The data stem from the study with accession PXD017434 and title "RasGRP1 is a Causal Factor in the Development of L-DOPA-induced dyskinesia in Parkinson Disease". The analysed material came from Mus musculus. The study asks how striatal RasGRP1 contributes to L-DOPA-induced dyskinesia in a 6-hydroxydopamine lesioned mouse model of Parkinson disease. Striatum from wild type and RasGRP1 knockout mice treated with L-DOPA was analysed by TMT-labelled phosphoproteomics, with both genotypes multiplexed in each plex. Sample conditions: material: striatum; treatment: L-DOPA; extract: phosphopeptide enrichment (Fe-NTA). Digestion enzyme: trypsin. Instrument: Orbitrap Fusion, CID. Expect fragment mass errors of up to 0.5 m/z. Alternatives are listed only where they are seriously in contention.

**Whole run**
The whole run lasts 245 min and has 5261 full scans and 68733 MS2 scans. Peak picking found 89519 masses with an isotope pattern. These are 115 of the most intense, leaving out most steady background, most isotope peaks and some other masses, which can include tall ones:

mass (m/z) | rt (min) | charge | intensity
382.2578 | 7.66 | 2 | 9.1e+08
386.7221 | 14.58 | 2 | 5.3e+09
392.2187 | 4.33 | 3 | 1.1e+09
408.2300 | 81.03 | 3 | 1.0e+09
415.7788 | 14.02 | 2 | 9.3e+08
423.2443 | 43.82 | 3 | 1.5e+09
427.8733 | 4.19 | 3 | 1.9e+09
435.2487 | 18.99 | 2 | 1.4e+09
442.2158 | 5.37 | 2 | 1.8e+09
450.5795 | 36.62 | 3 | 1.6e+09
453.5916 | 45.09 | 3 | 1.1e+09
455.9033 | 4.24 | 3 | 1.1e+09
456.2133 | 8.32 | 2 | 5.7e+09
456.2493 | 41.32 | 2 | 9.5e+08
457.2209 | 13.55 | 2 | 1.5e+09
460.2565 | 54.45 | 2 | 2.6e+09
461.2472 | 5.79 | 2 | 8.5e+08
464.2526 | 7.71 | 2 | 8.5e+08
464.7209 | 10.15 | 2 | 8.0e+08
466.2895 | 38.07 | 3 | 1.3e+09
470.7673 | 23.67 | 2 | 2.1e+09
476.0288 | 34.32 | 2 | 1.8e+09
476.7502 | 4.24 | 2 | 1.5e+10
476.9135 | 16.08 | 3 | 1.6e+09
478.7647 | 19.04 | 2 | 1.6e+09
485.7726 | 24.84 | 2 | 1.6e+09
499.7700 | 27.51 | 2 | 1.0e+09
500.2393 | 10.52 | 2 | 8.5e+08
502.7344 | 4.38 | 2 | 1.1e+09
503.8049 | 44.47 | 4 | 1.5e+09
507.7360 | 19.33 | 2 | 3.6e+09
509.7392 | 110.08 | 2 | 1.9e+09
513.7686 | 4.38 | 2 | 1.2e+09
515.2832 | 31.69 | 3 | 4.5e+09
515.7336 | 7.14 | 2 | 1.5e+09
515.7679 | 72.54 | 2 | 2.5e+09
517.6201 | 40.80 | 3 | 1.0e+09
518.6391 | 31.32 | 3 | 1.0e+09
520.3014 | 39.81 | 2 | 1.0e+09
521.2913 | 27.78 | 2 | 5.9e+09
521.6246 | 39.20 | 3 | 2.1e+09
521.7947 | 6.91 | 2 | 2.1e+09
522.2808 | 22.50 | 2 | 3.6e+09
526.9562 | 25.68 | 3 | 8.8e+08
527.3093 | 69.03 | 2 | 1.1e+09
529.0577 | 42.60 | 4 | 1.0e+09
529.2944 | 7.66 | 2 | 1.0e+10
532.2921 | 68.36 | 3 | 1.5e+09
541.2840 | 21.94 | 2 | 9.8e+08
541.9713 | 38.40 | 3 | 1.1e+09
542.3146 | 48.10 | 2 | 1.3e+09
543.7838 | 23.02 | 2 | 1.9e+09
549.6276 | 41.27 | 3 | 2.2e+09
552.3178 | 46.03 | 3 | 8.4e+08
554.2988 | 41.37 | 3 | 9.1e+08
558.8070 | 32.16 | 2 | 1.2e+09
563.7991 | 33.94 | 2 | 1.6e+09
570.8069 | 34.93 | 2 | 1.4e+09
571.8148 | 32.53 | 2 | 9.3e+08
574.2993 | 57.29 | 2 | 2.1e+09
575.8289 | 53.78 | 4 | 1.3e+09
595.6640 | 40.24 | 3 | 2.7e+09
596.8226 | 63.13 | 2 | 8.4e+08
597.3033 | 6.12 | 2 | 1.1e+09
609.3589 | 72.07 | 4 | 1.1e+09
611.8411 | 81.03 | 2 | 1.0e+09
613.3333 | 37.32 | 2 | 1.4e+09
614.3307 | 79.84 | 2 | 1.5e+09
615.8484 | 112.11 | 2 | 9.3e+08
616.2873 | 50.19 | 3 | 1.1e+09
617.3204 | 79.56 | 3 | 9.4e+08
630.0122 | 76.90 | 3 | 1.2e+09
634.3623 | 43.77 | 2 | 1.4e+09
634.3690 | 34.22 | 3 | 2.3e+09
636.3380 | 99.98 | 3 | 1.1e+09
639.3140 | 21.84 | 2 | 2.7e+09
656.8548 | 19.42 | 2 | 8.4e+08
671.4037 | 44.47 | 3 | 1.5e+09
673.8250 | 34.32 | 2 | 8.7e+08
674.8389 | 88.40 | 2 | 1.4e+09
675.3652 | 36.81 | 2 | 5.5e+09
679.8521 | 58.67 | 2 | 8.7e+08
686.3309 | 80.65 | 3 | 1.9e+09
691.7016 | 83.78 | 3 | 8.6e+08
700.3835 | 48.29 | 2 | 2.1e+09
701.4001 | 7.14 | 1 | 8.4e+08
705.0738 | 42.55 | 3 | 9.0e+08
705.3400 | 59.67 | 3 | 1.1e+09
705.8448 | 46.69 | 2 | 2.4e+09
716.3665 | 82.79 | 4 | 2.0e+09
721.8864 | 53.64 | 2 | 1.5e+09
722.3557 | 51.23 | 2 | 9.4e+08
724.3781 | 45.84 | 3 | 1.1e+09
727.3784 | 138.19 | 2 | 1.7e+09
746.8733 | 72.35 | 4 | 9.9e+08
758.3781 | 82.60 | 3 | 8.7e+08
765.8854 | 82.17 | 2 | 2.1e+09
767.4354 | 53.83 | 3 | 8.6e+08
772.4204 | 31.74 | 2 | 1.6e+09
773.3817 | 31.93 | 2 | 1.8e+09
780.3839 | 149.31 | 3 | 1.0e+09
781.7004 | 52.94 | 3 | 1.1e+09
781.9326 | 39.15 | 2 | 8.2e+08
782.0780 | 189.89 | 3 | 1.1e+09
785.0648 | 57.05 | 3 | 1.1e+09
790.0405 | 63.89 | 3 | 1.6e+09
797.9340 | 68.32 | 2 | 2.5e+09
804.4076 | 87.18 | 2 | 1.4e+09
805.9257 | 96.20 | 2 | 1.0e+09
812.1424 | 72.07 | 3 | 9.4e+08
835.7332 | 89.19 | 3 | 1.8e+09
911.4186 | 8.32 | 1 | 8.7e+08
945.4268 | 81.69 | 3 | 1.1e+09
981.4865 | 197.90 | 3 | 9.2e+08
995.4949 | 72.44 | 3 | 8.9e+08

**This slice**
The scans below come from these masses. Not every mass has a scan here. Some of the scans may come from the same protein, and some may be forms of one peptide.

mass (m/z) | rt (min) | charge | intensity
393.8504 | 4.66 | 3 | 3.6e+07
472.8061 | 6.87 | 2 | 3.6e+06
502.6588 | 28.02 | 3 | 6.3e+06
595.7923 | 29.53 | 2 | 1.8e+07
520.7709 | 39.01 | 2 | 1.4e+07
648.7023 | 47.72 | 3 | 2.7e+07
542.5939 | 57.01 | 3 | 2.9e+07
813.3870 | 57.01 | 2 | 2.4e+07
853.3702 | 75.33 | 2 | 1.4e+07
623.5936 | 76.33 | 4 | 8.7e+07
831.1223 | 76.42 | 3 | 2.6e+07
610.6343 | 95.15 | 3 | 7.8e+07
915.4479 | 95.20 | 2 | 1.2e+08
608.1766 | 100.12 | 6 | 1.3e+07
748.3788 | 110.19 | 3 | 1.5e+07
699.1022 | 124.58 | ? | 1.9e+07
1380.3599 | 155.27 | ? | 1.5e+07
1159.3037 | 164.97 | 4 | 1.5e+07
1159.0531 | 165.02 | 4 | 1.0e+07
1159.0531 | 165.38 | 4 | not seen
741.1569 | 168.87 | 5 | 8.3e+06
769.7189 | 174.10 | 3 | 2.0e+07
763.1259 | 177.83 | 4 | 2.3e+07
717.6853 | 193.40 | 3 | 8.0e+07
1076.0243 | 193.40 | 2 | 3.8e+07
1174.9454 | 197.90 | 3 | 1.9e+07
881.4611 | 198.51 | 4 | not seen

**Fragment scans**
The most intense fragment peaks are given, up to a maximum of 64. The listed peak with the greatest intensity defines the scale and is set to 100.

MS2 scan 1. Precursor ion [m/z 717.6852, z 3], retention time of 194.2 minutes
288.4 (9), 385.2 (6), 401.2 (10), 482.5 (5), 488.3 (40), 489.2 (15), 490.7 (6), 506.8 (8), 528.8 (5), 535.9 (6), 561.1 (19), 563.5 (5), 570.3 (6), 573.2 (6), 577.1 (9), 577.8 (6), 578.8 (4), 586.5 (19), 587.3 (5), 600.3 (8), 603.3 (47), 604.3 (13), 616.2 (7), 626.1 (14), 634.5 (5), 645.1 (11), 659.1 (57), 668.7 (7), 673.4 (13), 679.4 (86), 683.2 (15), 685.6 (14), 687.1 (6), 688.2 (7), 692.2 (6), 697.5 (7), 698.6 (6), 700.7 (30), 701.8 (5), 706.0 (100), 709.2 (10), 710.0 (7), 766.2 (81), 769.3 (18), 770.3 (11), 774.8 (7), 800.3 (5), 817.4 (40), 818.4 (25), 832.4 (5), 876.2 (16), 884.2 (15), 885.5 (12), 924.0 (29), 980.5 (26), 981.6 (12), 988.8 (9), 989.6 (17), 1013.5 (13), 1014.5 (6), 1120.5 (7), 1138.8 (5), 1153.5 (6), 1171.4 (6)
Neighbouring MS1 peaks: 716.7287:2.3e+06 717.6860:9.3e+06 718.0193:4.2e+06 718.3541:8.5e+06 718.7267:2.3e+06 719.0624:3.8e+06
Putative peptide: [TMT6plex]-TSS[Phospho]IADEGTYTLDSILR
Conf.: 0.55
Not ruled out: [TMT6plex]-TS[Phospho]SIADEGTYTLDSILR 0.40; [TMT6plex]-T[Phospho]SSIADEGTYTLDSILR 0.05
From: Unconventional myosin-Va (Myo5a, Q99104)
Fragment matches for the first candidate: 401.2: y3, 488.3: y4, 603.3: y5, 817.4: y7, 980.5: y8, 490.7: y8^2+, 634.5: y11^2+, 769.3: b5, 884.2: b6, 1013.5: b7, 535.9: b8^2+, 1171.4: b9, 586.5: b9^2+, 832.4: b13^2+, 876.2: b14^2+, 988.8: b16^2+, 600.3: b4-H3PO4, 1153.5: b9-H2O, 709.2: b11-H2O^2+, 489.2: y4 isotope, 604.3: y5 isotope, 770.3: b5 isotope, 818.4: y7 isotope, 981.6: y8 isotope, 1014.5: b7 isotope

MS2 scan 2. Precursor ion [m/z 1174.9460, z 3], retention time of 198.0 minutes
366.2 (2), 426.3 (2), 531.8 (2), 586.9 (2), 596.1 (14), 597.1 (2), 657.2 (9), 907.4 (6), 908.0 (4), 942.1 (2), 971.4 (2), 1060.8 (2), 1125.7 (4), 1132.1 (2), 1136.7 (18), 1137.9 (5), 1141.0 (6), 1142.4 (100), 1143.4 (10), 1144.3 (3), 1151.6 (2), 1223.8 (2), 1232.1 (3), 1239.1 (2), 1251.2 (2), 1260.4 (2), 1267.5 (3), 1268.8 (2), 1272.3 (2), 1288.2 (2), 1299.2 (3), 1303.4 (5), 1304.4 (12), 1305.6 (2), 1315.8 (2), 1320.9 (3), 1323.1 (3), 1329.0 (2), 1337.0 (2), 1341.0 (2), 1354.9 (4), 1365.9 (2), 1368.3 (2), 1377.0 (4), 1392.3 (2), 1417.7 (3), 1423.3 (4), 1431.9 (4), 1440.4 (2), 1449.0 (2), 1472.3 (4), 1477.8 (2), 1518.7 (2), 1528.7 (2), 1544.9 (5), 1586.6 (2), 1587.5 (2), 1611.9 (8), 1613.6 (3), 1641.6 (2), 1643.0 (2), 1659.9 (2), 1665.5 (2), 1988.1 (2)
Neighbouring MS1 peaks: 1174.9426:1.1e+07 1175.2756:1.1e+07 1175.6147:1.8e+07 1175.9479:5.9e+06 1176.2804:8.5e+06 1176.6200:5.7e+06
Putative peptide: [TMT6plex]-IGELEVGQMENIS[Phospho]PGQIIDEPIRPVNIPR
Conf.: 0.90
Not ruled out: none
From: Unconventional myosin-Va (Myo5a, Q99104)
Fragment matches: 426.3: y7^2+, 596.1: y10^2+, 907.4: y16^2+, 1377.0: y24^2+, 1337.0: b22^2+, 1611.9: b13-H3PO4, 1060.8: b18-H3PO4^2+, 1365.9: b23-H3PO4^2+, 1142.4: parent-H3PO4^3+

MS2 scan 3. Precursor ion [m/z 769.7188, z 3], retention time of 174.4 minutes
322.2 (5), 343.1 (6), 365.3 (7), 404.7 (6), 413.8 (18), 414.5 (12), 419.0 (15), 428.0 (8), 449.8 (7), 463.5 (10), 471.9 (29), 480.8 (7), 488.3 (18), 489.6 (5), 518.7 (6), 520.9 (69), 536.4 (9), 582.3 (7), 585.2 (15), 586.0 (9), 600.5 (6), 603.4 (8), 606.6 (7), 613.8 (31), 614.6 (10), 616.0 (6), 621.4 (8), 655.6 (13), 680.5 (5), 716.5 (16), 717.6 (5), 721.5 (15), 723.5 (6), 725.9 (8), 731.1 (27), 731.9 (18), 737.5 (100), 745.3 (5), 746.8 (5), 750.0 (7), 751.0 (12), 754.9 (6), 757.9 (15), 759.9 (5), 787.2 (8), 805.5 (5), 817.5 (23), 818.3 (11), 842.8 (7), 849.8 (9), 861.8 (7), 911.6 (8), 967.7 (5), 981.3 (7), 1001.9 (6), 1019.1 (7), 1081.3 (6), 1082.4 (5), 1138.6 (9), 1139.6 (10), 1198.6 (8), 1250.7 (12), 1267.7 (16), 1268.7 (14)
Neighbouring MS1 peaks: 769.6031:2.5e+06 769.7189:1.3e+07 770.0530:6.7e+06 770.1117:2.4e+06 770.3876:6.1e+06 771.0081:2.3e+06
Putative peptide: [TMT6plex]-RTSS[Phospho]IADEGTYTLDSILR
Conf.: 0.40
Not ruled out: [TMT6plex]-RT[Phospho]SSIADEGTYTLDSILR 0.35; [TMT6plex]-RTS[Phospho]SIADEGTYTLDSILR 0.25
From: Unconventional myosin-Va (Myo5a, Q99104)
Fragment matches for the first candidate: 488.3: y4, 603.4: y5, 716.5: y6, 817.5: y7, 1138.6: y10, 1267.7: y11, 463.5: b6^2+, 520.9: b7^2+, 613.8: b9^2+, 1250.7: y11-NH3, 322.2: b4-H3PO4^2+, 414.5: b6-H3PO4^2+, 471.9: b7-H3PO4^2+, 536.4: b8-H3PO4^2+, 585.2: b8^2+ or y5-H2O, 737.5: parent-H3PO4^3+, 717.6: y6 isotope, 818.3: y7 isotope, 1268.7: y11 isotope

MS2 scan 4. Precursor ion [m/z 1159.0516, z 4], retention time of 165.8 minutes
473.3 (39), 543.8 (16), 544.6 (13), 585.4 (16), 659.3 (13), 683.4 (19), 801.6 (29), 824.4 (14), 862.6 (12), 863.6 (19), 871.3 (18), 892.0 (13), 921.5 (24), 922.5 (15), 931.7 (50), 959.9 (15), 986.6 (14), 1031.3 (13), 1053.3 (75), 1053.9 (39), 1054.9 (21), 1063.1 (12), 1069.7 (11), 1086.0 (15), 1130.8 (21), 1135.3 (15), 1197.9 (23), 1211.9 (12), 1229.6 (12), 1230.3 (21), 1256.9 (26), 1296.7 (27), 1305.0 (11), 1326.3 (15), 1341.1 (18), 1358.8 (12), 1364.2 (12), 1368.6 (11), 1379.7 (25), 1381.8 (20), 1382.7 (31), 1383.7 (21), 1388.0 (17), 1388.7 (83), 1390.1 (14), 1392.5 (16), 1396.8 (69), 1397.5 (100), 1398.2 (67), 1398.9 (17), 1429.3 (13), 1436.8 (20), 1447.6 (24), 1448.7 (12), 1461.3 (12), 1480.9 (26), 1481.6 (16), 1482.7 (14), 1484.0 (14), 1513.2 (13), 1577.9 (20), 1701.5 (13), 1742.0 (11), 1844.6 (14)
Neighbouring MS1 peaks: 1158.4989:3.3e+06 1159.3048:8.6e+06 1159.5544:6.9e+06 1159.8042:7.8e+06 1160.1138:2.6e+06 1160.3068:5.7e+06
Putative peptide: [TMT6plex]-IELPNS[Phospho]TSTEVEMTPSSEASEPVQN[Deamidated]GNLSHNIEAADAPK[TMT6plex]
Conf.: 0.60
Not ruled out: [TMT6plex]-IELPNS[Phospho]TSTEVEMTPSSEASEPVQNGN[Deamidated]LSHNIEAADAPK[TMT6plex] 0.10; [TMT6plex]-IELPNS[Phospho]TSTEVEMTPSSEASEPVQNGNLSHN[Deamidated]IEAADAPK[TMT6plex] 0.10; something unlisted 0.20
From: Sodium/potassium/calcium exchanger 2 (Slc24a2, Q8BUN9)
Fragment matches for the first candidate: 473.3: y2, 659.3: y4, 801.6: y6, 1053.3: y18^2+, 1396.8: y25^2+, 931.7: y25^3+, 1447.6: y26^2+, 1742.0: y31^2+, 585.4: b3, 1480.9: b11, 1382.7: b11-H3PO4, 1305.0: y23^2+ or b22-H2O^2+, 1381.8: y11 or b10, 1513.2: b26^2+ or y27^2+, 1383.7: b11-H3PO4 isotope

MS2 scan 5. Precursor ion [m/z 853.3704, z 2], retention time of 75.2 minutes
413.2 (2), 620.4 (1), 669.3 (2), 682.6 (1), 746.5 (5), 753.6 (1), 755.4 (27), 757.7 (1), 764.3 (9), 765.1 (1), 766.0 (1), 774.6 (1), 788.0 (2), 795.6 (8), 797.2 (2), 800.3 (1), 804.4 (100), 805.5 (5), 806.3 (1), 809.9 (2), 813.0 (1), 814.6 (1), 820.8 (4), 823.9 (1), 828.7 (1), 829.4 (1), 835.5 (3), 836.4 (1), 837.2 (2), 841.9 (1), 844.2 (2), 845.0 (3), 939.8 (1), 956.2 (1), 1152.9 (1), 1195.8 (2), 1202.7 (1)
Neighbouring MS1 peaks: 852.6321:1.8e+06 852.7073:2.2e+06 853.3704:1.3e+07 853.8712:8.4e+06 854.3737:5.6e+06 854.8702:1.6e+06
Putative peptide: [TMT6plex]-GGS[Phospho]SAS[Phospho]LHNSLMR
Conf.: 0.80
Not ruled out: [TMT6plex]-GGSS[Phospho]AS[Phospho]LHNSLMR 0.10; [TMT6plex]-GGS[Phospho]SASLHNS[Phospho]LMR 0.05
From: Sodium/potassium/calcium exchanger 2 (Slc24a2, Q8BUN9)
Fragment matches for the first candidate: 413.2: b3-H3PO4, 804.4: parent-H3PO4^2+

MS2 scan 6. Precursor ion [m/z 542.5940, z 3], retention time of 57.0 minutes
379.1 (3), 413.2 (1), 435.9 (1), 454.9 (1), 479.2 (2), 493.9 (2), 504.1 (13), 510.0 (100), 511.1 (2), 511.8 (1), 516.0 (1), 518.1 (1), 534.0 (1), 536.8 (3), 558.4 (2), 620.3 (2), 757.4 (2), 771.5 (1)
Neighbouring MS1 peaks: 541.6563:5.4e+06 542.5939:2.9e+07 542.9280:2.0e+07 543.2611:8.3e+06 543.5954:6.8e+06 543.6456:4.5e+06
Putative peptide: [TMT6plex]-GGS[Phospho]SASLHNSLMR
Conf.: 0.85
Not ruled out: [TMT6plex]-GGSS[Phospho]ASLHNSLMR 0.05; [TMT6plex]-GGSSAS[Phospho]LHNSLMR 0.05
From: Sodium/potassium/calcium exchanger 2 (Slc24a2, Q8BUN9)
Fragment matches for the first candidate: 620.3: y5, 504.1: b8^2+, 771.5: b7-H3PO4, 510.0: parent-H3PO4^3+, 536.8: parent-H2O^3+

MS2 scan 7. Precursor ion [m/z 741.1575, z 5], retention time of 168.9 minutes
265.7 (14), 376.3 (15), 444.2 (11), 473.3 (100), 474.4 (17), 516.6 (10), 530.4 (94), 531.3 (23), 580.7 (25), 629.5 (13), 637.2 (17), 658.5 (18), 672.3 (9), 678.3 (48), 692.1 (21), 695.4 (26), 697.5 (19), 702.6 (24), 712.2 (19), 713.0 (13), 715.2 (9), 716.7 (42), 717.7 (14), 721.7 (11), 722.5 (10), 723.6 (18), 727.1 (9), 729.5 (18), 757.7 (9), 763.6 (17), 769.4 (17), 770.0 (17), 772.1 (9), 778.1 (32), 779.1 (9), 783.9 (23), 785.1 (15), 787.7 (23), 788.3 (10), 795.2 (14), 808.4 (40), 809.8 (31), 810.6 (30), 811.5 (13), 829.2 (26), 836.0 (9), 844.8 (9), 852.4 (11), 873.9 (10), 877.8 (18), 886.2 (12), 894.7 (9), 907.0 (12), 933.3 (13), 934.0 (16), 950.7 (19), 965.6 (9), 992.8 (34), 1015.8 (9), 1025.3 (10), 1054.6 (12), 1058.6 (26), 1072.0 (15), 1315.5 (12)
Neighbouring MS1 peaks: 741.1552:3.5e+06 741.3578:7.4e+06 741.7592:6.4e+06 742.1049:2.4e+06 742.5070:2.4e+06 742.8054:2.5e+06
Putative peptide: [TMT6plex]-SDLIEDEELEDTGK[TMT6plex]GS[Phospho]EDEWEQVGPK[TMT6plex]
Conf.: 0.70
Not ruled out: [TMT6plex]-SDLIEDEELEDT[Phospho]GK[TMT6plex]GSEDEWEQVGPK[TMT6plex] 0.25
From: Ubiquitin carboxyl-terminal hydrolase 10 (Usp10, P52479)
Fragment matches for the first candidate: 376.3: y1, 473.3: y2, 530.4: y3, 265.7: y3^2+, 629.5: y4, 757.7: y5, 1015.8: y22^3+, 658.5: b4, 787.7: b5, 1315.5: b19^2+, 1054.6: y7-H2O, 778.1: y17-H3PO4^3+, 769.4: b5-H2O, 721.7: parent-H3PO4^5+, 474.4: y2 isotope, 531.3: y3 isotope

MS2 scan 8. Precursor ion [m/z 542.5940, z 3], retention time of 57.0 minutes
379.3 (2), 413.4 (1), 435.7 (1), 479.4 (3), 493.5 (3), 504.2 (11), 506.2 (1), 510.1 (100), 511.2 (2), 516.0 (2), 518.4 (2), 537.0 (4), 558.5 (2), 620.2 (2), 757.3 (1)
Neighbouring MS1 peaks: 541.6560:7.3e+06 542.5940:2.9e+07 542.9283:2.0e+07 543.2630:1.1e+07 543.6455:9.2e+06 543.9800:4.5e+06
Putative peptide: [TMT6plex]-GGS[Phospho]SASLHNSLMR
Conf.: 0.80
Not ruled out: [TMT6plex]-GGSSAS[Phospho]LHNSLMR 0.10; [TMT6plex]-GGSS[Phospho]ASLHNSLMR 0.05
From: Sodium/potassium/calcium exchanger 2 (Slc24a2, Q8BUN9)
Fragment matches for the first candidate: 620.2: y5, 757.3: y6, 379.3: y6^2+, 479.4: y8^2+, 558.5: y10^2+, 504.2: b8^2+, 510.1: parent-H3PO4^3+

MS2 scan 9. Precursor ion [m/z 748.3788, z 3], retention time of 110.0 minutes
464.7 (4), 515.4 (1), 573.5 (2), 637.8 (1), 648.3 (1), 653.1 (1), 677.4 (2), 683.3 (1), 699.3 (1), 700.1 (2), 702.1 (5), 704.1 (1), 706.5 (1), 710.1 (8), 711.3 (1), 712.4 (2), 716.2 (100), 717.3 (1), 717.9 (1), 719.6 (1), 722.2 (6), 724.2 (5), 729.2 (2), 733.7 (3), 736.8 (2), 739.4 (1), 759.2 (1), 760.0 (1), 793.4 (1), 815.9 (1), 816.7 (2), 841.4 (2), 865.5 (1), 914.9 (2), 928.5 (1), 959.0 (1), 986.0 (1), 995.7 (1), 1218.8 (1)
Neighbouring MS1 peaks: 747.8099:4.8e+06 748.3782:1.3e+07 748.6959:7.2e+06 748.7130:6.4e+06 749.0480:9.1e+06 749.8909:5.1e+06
Putative peptide: none found

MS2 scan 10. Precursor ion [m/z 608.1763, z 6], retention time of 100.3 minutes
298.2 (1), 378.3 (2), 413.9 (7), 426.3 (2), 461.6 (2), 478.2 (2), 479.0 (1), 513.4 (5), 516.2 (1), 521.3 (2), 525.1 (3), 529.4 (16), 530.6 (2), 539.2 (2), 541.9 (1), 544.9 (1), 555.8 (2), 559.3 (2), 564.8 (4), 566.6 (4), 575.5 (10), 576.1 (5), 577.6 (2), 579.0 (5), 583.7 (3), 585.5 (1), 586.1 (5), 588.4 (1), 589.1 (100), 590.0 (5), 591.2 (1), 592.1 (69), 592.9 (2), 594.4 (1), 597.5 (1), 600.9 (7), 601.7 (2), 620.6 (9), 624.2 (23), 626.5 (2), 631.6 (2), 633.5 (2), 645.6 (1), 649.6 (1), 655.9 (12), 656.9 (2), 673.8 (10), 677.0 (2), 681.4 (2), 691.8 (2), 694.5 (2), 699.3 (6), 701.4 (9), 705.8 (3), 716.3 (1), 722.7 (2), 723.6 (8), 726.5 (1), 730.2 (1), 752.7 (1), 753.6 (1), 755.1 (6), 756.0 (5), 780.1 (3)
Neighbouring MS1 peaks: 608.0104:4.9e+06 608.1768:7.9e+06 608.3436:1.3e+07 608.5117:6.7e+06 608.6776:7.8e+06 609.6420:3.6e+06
Putative peptide: [TMT6plex]-VTVPEAQAK[TMT6plex]S[Phospho]PTAGDK[TMT6plex]DGPTLPSK[TMT6plex]PR
Conf.: 0.60
Not ruled out: [TMT6plex]-VTVPEAQAK[TMT6plex]SPTAGDK[TMT6plex]DGPTLPS[Phospho]K[TMT6plex]PR 0.10; [TMT6plex]-VTVPEAQAK[TMT6plex]SPTAGDK[TMT6plex]DGPT[Phospho]LPSK[TMT6plex]PR 0.10; [TMT6plex]-VTVPEAQAK[TMT6plex]SPT[Phospho]AGDK[TMT6plex]DGPTLPSK[TMT6plex]PR 0.05
From: Sodium/potassium/calcium exchanger 2 (Slc24a2, Q8BUN9)
Fragment matches for the first candidate: 529.4: b3, 592.1: parent-H3PO4^6+

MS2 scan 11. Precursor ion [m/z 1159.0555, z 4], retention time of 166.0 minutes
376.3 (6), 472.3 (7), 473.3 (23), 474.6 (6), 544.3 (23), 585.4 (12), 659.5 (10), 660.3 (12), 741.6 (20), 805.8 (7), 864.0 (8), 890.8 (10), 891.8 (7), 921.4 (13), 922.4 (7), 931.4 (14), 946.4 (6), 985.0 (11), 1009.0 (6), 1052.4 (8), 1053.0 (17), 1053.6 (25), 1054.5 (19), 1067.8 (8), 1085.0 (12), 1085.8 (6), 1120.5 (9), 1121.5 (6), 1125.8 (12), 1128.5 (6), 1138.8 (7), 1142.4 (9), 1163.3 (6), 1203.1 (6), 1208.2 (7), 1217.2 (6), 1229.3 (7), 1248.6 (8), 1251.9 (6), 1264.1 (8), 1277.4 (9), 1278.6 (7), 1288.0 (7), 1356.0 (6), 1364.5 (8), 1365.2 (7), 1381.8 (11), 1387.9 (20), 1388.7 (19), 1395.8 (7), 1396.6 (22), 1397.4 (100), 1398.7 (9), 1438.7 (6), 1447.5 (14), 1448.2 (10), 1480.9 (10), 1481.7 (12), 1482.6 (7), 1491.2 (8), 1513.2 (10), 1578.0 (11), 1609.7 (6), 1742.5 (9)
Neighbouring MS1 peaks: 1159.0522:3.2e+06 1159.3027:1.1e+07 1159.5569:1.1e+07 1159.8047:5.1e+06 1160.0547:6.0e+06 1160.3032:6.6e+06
Putative peptide: [TMT6plex]-IELPNSTS[Phospho]TEVEMTPSSEASEPVQN[Deamidated]GNLSHNIEAADAPK[TMT6plex]
Conf.: 0.60
Not ruled out: [TMT6plex]-IELPNSTS[Phospho]TEVEMTPSSEASEPVQNGNLSHN[Deamidated]IEAADAPK[TMT6plex] 0.05; [TMT6plex]-IELPNS[Phospho]TSTEVEMTPSSEASEPVQNGNLSHNIEAADAPK[TMT6plex] via the M+1 peak 0.05; something unlisted 0.30
From: Sodium/potassium/calcium exchanger 2 (Slc24a2, Q8BUN9), if the peptide is right
Fragment matches for the first candidate: 376.3: y1, 473.3: y2, 544.3: y3, 659.5: y4, 1396.6: y25^2+, 1447.5: y26^2+, 1009.0: y27^3+, 1085.0: y29^3+, 472.3: b2, 585.4: b3, 1480.9: b11, 1609.7: b12, 1053.6: b8-H3PO4, 1578.0: b28-H3PO4^2+, 1381.8: y11 or b10, 1513.2: b26^2+ or y27^2+, 1054.5: b8-H3PO4 isotope

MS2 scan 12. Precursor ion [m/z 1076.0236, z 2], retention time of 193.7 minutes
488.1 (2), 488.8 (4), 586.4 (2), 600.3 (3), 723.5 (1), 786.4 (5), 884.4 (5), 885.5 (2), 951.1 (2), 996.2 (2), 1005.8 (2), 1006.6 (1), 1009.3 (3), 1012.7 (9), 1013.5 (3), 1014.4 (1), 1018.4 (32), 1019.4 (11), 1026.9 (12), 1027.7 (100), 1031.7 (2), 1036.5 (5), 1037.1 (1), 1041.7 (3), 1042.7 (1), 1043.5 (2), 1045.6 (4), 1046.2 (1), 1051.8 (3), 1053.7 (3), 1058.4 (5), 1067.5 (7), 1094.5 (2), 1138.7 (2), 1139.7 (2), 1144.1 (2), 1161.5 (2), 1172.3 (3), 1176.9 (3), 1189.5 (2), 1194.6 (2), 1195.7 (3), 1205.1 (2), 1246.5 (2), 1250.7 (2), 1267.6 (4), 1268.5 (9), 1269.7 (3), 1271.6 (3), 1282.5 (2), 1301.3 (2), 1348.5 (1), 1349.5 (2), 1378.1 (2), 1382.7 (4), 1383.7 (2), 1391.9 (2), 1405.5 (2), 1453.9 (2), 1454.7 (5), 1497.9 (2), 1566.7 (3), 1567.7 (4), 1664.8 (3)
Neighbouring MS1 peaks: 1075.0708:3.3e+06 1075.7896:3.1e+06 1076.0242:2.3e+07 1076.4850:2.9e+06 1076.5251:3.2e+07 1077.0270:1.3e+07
Putative peptide: [TMT6plex]-TSS[Phospho]IADEGTYTLDSILR
Conf.: 0.40
Not ruled out: [TMT6plex]-TS[Phospho]SIADEGTYTLDSILR 0.35; [TMT6plex]-T[Phospho]SSIADEGTYTLDSILR 0.15
From: Unconventional myosin-Va (Myo5a, Q99104)
Fragment matches for the first candidate: 488.1: y4, 1267.6: y11, 1382.7: y12, 1566.7: y14, 884.4: b6, 1250.7: y11-NH3, 600.3: b4-H3PO4, 786.4: b6-H3PO4, 1026.9: parent-H3PO4^2+, 885.5: b6 isotope, 1383.7: y12 isotope

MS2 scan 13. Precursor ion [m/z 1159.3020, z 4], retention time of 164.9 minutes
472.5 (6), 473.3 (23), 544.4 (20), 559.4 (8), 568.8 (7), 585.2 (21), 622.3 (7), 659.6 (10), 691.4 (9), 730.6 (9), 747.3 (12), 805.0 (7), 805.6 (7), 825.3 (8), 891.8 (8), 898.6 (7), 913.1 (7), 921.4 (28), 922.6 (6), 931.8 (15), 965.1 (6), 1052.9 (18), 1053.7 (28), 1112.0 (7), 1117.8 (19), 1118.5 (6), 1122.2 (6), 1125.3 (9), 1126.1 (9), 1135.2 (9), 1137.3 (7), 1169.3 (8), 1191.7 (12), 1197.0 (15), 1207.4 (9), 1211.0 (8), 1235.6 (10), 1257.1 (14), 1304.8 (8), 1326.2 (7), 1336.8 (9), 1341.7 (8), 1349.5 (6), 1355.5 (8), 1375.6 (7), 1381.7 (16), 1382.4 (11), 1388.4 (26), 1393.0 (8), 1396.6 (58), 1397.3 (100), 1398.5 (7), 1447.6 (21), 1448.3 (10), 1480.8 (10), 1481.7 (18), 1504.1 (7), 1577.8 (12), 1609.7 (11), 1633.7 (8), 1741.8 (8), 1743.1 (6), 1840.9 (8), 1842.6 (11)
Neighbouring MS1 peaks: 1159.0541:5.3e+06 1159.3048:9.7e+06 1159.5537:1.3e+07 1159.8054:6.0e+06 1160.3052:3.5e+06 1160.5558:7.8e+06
Putative peptide: [TMT6plex]-IELPNS[Phospho]TSTEVEMTPSSEASEPVQN[Deamidated]GNLSHNIEAADAPK[TMT6plex] via the M+1 peak
Conf.: 0.80
Not ruled out: something unlisted 0.20
From: Sodium/potassium/calcium exchanger 2 (Slc24a2, Q8BUN9), if the peptide is right
Fragment matches: 473.3: y2, 544.4: y3, 659.6: y4, 730.6: y5, 805.0: y13^2+, 1052.9: y18^2+, 1117.8: y19^2+, 1197.0: y21^2+, 1396.6: y25^2+, 931.8: y25^3+, 1447.6: y26^2+, 1741.8: y31^2+, 472.5: b2, 585.2: b3, 1480.8: b11, 1609.7: b12, 1235.6: b9-NH3, 1840.9: b15-H3PO4, 1191.7: b20-H2O^2+, 691.4: y11^2+ or b10^2+, 921.4: b14^2+ or b15-H3PO4^2+, 1381.7: y11 or b10

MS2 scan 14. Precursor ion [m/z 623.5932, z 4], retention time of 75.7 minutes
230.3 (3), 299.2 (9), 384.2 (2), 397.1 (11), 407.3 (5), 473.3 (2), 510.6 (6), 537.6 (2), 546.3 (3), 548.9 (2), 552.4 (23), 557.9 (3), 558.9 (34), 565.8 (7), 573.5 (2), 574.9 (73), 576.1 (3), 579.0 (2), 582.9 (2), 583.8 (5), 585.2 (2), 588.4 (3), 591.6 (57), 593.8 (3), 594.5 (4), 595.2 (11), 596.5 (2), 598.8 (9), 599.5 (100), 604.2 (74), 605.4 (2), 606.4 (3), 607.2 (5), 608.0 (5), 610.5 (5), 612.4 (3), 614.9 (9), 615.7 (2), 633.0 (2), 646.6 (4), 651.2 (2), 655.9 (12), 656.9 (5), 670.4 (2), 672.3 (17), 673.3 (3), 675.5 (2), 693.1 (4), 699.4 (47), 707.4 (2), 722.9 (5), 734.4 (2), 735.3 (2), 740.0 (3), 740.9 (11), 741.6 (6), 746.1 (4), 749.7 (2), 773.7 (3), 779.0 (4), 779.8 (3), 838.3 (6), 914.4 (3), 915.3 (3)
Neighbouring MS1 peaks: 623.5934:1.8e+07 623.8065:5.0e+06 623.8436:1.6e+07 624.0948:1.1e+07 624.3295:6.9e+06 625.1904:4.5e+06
Putative peptide: [TMT6plex]-S[Phospho]PTAGDK[TMT6plex]DGPTLPSK[TMT6plex]PR
Conf.: 0.95
Not ruled out: none
From: Sodium/potassium/calcium exchanger 2 (Slc24a2, Q8BUN9)
Fragment matches: 591.6: y9^2+, 552.4: y11^3+, 397.1: b1, 595.2: b3, 838.3: b6, 655.9: b8^2+, 740.9: b15^3+, 734.4: b11-H3PO4^2+, 699.4: y16^3+ or y4-NH3, 599.5: parent-H3PO4^4+

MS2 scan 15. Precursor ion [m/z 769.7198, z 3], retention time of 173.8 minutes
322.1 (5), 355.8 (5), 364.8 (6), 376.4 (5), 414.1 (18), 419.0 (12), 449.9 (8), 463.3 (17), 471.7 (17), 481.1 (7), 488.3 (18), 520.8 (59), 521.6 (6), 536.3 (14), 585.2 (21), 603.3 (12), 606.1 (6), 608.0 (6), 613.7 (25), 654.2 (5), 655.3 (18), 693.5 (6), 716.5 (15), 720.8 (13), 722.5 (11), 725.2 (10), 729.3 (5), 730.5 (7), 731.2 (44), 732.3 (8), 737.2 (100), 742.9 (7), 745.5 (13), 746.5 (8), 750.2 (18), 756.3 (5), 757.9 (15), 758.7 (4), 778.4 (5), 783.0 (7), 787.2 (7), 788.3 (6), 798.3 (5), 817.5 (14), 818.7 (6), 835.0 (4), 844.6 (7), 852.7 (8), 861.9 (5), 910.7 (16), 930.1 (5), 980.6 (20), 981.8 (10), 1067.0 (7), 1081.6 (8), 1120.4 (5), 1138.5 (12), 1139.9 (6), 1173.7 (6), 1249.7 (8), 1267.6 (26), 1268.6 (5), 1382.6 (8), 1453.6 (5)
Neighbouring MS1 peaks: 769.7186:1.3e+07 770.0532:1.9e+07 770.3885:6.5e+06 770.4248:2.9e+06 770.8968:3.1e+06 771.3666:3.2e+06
Putative peptide: [TMT6plex]-RT[Phospho]SSIADEGTYTLDSILR
Conf.: 0.65
Not ruled out: [TMT6plex]-RTSS[Phospho]IADEGTYTLDSILR 0.15; [TMT6plex]-RTS[Phospho]SIADEGTYTLDSILR 0.15
From: Unconventional myosin-Va (Myo5a, Q99104)
Fragment matches for the first candidate: 488.3: y4, 603.3: y5, 716.5: y6, 817.5: y7, 980.6: y8, 1081.6: y9, 1138.5: y10, 1267.6: y11, 1382.6: y12, 1453.6: y13, 654.2: b3, 463.3: b6^2+, 520.8: b7^2+, 613.7: b9^2+, 910.7: b14^2+, 1067.0: b17^2+, 1249.7: y11-H2O, 322.1: b4-H3PO4^2+, 471.7: b7-H3PO4^2+, 536.3: b8-H3PO4^2+, 655.3: b10-H2O^2+, 737.2: parent-H3PO4^3+, 818.7: y7 isotope, 1268.6: y11 isotope

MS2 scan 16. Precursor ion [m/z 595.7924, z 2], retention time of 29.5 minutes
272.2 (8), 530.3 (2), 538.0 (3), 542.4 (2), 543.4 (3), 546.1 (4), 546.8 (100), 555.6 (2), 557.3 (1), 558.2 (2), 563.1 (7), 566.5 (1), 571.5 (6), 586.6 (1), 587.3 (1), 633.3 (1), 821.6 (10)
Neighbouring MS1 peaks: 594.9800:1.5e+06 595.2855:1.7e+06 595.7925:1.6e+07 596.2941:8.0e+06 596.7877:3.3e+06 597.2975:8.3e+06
Putative peptide: no reliable match

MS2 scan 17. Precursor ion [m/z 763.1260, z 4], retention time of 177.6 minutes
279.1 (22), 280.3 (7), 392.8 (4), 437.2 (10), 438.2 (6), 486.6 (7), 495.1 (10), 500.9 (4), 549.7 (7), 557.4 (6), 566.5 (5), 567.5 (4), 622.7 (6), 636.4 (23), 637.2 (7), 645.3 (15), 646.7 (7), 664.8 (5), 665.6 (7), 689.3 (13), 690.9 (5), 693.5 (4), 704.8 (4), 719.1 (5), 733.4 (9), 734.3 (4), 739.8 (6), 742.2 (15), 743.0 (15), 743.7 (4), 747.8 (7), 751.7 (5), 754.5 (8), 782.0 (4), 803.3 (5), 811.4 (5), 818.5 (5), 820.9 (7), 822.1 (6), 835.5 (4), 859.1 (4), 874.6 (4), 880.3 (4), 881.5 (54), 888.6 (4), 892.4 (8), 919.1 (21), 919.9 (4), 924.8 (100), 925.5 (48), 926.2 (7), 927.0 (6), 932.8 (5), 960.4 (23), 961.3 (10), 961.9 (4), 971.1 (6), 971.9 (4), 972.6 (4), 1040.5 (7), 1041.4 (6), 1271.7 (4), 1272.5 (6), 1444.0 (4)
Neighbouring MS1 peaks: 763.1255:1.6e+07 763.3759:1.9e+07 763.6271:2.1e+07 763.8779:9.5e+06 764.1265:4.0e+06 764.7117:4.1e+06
Putative peptide: [TMT6plex]-QLAEEEPM[Oxidation]DTDQGSTVLSAIQSEVAR
Conf.: 0.60
Not ruled out: something unlisted 0.40
From: Ubiquitin carboxyl-terminal hydrolase isozyme L5 (Uchl5, Q9WUP7), if the peptide is right
Fragment matches: 689.3: y6, 437.2: y8^2+, 960.4: y9, 881.5: y17^2+, 645.3: b9^2+, 1271.7: b9-NH3, 961.3: y9 isotope

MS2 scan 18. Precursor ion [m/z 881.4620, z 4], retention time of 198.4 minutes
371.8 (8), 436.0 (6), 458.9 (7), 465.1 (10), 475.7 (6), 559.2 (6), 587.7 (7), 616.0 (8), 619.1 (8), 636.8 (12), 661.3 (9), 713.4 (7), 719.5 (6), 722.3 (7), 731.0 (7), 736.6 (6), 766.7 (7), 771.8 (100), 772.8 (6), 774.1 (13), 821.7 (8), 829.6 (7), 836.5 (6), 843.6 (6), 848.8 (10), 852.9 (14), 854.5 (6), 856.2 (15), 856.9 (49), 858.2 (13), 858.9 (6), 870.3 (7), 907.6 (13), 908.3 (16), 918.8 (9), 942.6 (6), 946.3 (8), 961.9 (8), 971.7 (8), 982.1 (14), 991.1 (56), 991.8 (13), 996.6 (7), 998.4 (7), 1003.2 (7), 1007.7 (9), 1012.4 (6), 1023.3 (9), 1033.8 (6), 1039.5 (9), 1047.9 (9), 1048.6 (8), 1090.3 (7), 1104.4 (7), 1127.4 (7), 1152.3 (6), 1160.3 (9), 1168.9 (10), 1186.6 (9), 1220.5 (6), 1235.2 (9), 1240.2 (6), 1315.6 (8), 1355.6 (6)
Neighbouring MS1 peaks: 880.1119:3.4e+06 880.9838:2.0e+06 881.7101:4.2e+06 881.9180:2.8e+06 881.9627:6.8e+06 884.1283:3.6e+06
Putative peptide: [TMT6plex]-IGELEVGQMENIS[Phospho]PGQIIDEPIRPVNIPR
Conf.: 0.90
Not ruled out: none
From: Unconventional myosin-Va (Myo5a, Q99104)
Fragment matches: 766.7: y13^2+, 907.6: y16^2+, 991.1: y17^2+, 661.3: y17^3+, 1047.9: y18^2+, 1168.9: y20^2+, 1186.6: b9, 1315.6: b10, 996.6: b16^2+, 821.7: y14-H2O^2+, 982.1: y17-H2O^2+, 1160.3: y20-H2O^2+, 771.8: b12^2+ or b5, 856.9: parent-H3PO4^4+

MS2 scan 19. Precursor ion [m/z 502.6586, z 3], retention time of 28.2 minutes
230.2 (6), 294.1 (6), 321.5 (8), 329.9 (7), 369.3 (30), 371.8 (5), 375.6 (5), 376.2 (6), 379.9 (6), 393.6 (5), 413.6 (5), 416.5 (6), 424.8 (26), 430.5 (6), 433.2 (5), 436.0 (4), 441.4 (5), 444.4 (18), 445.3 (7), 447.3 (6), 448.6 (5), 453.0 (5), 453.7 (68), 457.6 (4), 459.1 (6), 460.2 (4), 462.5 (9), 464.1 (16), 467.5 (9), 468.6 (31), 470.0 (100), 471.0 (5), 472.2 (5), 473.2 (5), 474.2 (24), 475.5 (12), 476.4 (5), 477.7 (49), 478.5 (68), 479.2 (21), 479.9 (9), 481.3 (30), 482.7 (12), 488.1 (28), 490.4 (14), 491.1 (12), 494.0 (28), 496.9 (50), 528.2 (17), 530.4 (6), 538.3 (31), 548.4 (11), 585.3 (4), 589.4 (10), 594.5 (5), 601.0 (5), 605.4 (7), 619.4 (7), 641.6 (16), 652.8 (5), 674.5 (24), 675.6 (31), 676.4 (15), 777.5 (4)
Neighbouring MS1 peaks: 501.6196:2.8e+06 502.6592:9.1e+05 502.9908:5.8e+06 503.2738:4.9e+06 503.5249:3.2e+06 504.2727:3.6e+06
Putative peptide: [TMT6plex]-K[TMT6plex]AAGTATAK[TMT6plex]
Conf.: 0.95
Not ruled out: none
From: Histone H1.4 (H1-4, P43274)
Fragment matches: 376.2: y1, 447.3: y2, 548.4: y3, 619.4: y4, 777.5: y6, 424.8: y7^2+, 444.4: b5^2+, 479.9: b6^2+, 496.9: parent-H2O^3+

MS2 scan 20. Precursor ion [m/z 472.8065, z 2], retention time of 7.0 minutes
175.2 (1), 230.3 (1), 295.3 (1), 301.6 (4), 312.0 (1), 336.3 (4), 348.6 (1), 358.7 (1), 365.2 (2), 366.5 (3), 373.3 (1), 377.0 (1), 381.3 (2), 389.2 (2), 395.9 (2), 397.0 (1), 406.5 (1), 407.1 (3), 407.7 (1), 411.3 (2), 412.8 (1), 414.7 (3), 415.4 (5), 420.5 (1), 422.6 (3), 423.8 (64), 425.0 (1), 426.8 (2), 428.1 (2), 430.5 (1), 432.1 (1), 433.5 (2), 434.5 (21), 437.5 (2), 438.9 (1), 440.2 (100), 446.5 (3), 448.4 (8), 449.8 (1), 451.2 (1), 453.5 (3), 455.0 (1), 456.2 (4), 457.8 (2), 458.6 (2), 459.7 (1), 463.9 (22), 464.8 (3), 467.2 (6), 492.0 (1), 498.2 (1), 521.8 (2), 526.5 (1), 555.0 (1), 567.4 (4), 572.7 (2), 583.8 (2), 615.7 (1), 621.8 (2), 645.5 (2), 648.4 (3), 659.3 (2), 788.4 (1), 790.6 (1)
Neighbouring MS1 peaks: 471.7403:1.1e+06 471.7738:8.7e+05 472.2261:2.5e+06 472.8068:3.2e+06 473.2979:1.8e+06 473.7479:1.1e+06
Putative peptide: no reliable match

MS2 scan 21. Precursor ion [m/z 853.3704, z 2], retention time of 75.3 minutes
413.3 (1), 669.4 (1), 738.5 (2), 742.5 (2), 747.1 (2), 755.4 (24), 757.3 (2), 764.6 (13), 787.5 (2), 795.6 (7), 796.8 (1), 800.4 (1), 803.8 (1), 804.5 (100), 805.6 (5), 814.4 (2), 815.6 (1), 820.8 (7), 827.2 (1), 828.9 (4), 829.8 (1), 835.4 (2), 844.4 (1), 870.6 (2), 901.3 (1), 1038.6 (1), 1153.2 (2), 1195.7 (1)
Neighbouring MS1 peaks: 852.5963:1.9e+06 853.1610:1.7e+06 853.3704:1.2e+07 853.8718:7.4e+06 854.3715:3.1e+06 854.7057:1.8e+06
Putative peptide: [TMT6plex]-GGS[Phospho]SAS[Phospho]LHNSLMR
Conf.: 0.75
Not ruled out: [TMT6plex]-GGS[Phospho]S[Phospho]ASLHNSLMR 0.10; [TMT6plex]-GGSS[Phospho]AS[Phospho]LHNSLMR 0.05
From: Sodium/potassium/calcium exchanger 2 (Slc24a2, Q8BUN9)
Fragment matches for the first candidate: 757.3: y6, 870.6: y7, 413.3: b3-H3PO4, 738.5: b6-H3PO4, 804.5: parent-H3PO4^2+

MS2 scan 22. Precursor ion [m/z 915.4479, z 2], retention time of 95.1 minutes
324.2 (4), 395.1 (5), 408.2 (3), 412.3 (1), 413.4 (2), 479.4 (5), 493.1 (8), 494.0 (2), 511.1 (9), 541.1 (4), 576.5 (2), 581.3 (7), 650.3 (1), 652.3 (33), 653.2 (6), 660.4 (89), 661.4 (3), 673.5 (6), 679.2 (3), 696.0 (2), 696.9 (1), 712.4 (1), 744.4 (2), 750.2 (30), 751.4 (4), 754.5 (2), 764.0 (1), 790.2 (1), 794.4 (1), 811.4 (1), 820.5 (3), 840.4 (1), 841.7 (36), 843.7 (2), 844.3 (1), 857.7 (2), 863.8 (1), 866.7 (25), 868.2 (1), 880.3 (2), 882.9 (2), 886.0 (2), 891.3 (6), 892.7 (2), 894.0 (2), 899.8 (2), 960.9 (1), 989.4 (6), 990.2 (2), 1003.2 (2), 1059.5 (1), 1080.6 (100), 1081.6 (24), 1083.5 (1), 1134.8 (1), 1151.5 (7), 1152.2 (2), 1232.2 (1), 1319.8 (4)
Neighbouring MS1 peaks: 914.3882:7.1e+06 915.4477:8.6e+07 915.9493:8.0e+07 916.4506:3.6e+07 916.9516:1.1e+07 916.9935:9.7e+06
Putative peptide: [Acetyl]-S[Phospho]ETAPAAPAAPAPAEK[TMT6plex]
Conf.: 0.90
Not ruled out: [Acetyl]-SET[Phospho]APAAPAAPAPAEK[TMT6plex] 0.10
From: Histone H1.4 (H1-4, P43274)
Fragment matches for the first candidate: 673.5: y4, 744.4: y5, 841.7: y6, 1080.6: y9, 541.1: y9^2+, 1151.5: y10, 1319.8: y12, 660.4: y12^2+, 696.0: y13^2+, 511.1: b4, 679.2: b6, 750.2: b7, 989.4: b10, 493.1: b4-H2O, 581.3: b6-H3PO4, 652.3: b7-H3PO4, 820.5: b9-H3PO4, 891.3: b10-H3PO4, 1059.5: b12-H3PO4, 866.7: parent-H3PO4^2+, 494.0: b4-H2O isotope, 653.2: b7-H3PO4 isotope, 751.4: b7 isotope, 990.2: b10 isotope, 1081.6: y9 isotope

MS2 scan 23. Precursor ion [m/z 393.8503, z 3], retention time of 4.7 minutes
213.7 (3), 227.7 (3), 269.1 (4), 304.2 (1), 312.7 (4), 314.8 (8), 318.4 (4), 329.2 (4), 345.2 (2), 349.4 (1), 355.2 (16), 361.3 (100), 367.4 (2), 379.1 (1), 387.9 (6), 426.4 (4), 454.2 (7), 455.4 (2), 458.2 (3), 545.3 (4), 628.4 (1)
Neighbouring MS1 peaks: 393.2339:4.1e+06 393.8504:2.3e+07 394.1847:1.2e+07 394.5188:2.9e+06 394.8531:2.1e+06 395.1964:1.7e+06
Putative peptide: [TMT6plex]-SHT[Phospho]SEGPR
Conf.: 0.80
Not ruled out: [TMT6plex]-S[Phospho]HTSEGPR 0.15
From: Protein NDRG1 (Ndrg1, Q62433)
Fragment matches for the first candidate: 329.2: y3, 458.2: y4, 545.3: y5, 227.7: b2^2+, 628.4: y6-H3PO4, 314.8: y6-H3PO4^2+, 269.1: b3-H3PO4^2+, 312.7: b4-H3PO4^2+, 361.3: parent-H3PO4^3+, 387.9: parent-H2O^3+

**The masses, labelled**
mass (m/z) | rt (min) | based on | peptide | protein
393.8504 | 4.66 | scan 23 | [TMT6plex]-SHT[Phospho]SEGPR (site uncertain) | Ndrg1
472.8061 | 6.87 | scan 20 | no label | -
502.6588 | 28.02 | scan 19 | [TMT6plex]-K[TMT6plex]AAGTATAK[TMT6plex] | H1-4
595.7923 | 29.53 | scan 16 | no label | -
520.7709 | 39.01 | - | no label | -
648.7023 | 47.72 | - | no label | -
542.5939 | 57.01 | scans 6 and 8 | [TMT6plex]-GGS[Phospho]SASLHNSLMR (site uncertain) | Slc24a2
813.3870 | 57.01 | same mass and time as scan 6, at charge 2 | [TMT6plex]-GGS[Phospho]SASLHNSLMR (site uncertain) | Slc24a2
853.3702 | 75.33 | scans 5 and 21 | [TMT6plex]-GGS[Phospho]SAS[Phospho]LHNSLMR (site uncertain) | Slc24a2
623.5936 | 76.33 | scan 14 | [TMT6plex]-S[Phospho]PTAGDK[TMT6plex]DGPTLPSK[TMT6plex]PR | Slc24a2
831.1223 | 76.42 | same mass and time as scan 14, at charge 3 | [TMT6plex]-S[Phospho]PTAGDK[TMT6plex]DGPTLPSK[TMT6plex]PR | Slc24a2
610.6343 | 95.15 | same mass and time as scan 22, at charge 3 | [Acetyl]-S[Phospho]ETAPAAPAAPAPAEK[TMT6plex] (site uncertain) | H1-4
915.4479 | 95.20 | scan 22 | [Acetyl]-S[Phospho]ETAPAAPAAPAPAEK[TMT6plex] (site uncertain) | H1-4
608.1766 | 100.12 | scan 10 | [TMT6plex]-VTVPEAQAK[TMT6plex]S[Phospho]PTAGDK[TMT6plex]DGPTLPSK[TMT6plex]PR (site uncertain) | Slc24a2
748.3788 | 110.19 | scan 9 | no label | -
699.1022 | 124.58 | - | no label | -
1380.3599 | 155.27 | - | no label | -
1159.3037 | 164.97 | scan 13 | [TMT6plex]-IELPNS[Phospho]TSTEVEMTPSSEASEPVQN[Deamidated]GNLSHNIEAADAPK[TMT6plex] via the M+1 peak (uncertain) | Slc24a2, if the peptide is right
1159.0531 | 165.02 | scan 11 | [TMT6plex]-IELPNSTS[Phospho]TEVEMTPSSEASEPVQN[Deamidated]GNLSHNIEAADAPK[TMT6plex] (uncertain) | Slc24a2, if the peptide is right
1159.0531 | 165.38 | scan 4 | [TMT6plex]-IELPNS[Phospho]TSTEVEMTPSSEASEPVQN[Deamidated]GNLSHNIEAADAPK[TMT6plex] (uncertain) | Slc24a2
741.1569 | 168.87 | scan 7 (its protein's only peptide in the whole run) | [TMT6plex]-SDLIEDEELEDTGK[TMT6plex]GS[Phospho]EDEWEQVGPK[TMT6plex] (site uncertain) | Usp10 (rests on one peptide)
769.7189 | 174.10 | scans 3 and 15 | [TMT6plex]-RT[Phospho]SSIADEGTYTLDSILR (site uncertain) | Myo5a
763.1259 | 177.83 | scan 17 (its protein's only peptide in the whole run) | [TMT6plex]-QLAEEEPM[Oxidation]DTDQGSTVLSAIQSEVAR (uncertain) | Uchl5, if the peptide is right (rests on one peptide)
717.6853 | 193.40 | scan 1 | [TMT6plex]-TSS[Phospho]IADEGTYTLDSILR (site uncertain) | Myo5a
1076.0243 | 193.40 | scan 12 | [TMT6plex]-TSS[Phospho]IADEGTYTLDSILR (site uncertain) | Myo5a
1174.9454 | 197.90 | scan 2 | [TMT6plex]-IGELEVGQMENIS[Phospho]PGQIIDEPIRPVNIPR | Myo5a
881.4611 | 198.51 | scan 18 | [TMT6plex]-IGELEVGQMENIS[Phospho]PGQIIDEPIRPVNIPR | Myo5a

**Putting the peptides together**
- Scans 1, 2, 3, 12, 15 and 18: 3 peptides of Unconventional myosin-Va (Myo5a, Q99104). These scans cover residues 1438-1466 and 1647-1664 of its 1853 residues.
- Scans 4, 5, 6, 8, 10, 14 and 21: 4 peptides of Sodium/potassium/calcium exchanger 2 (Slc24a2, Q8BUN9). These scans cover residues 303-328, 332-344 and 413-451 of its 666 residues. Scans 11 and 13 may belong here too.
- Scans 19 and 22: 2 peptides of Histone H1.4 (H1-4, P43274). These scans cover residues 2-17 and 140-148 of its 219 residues.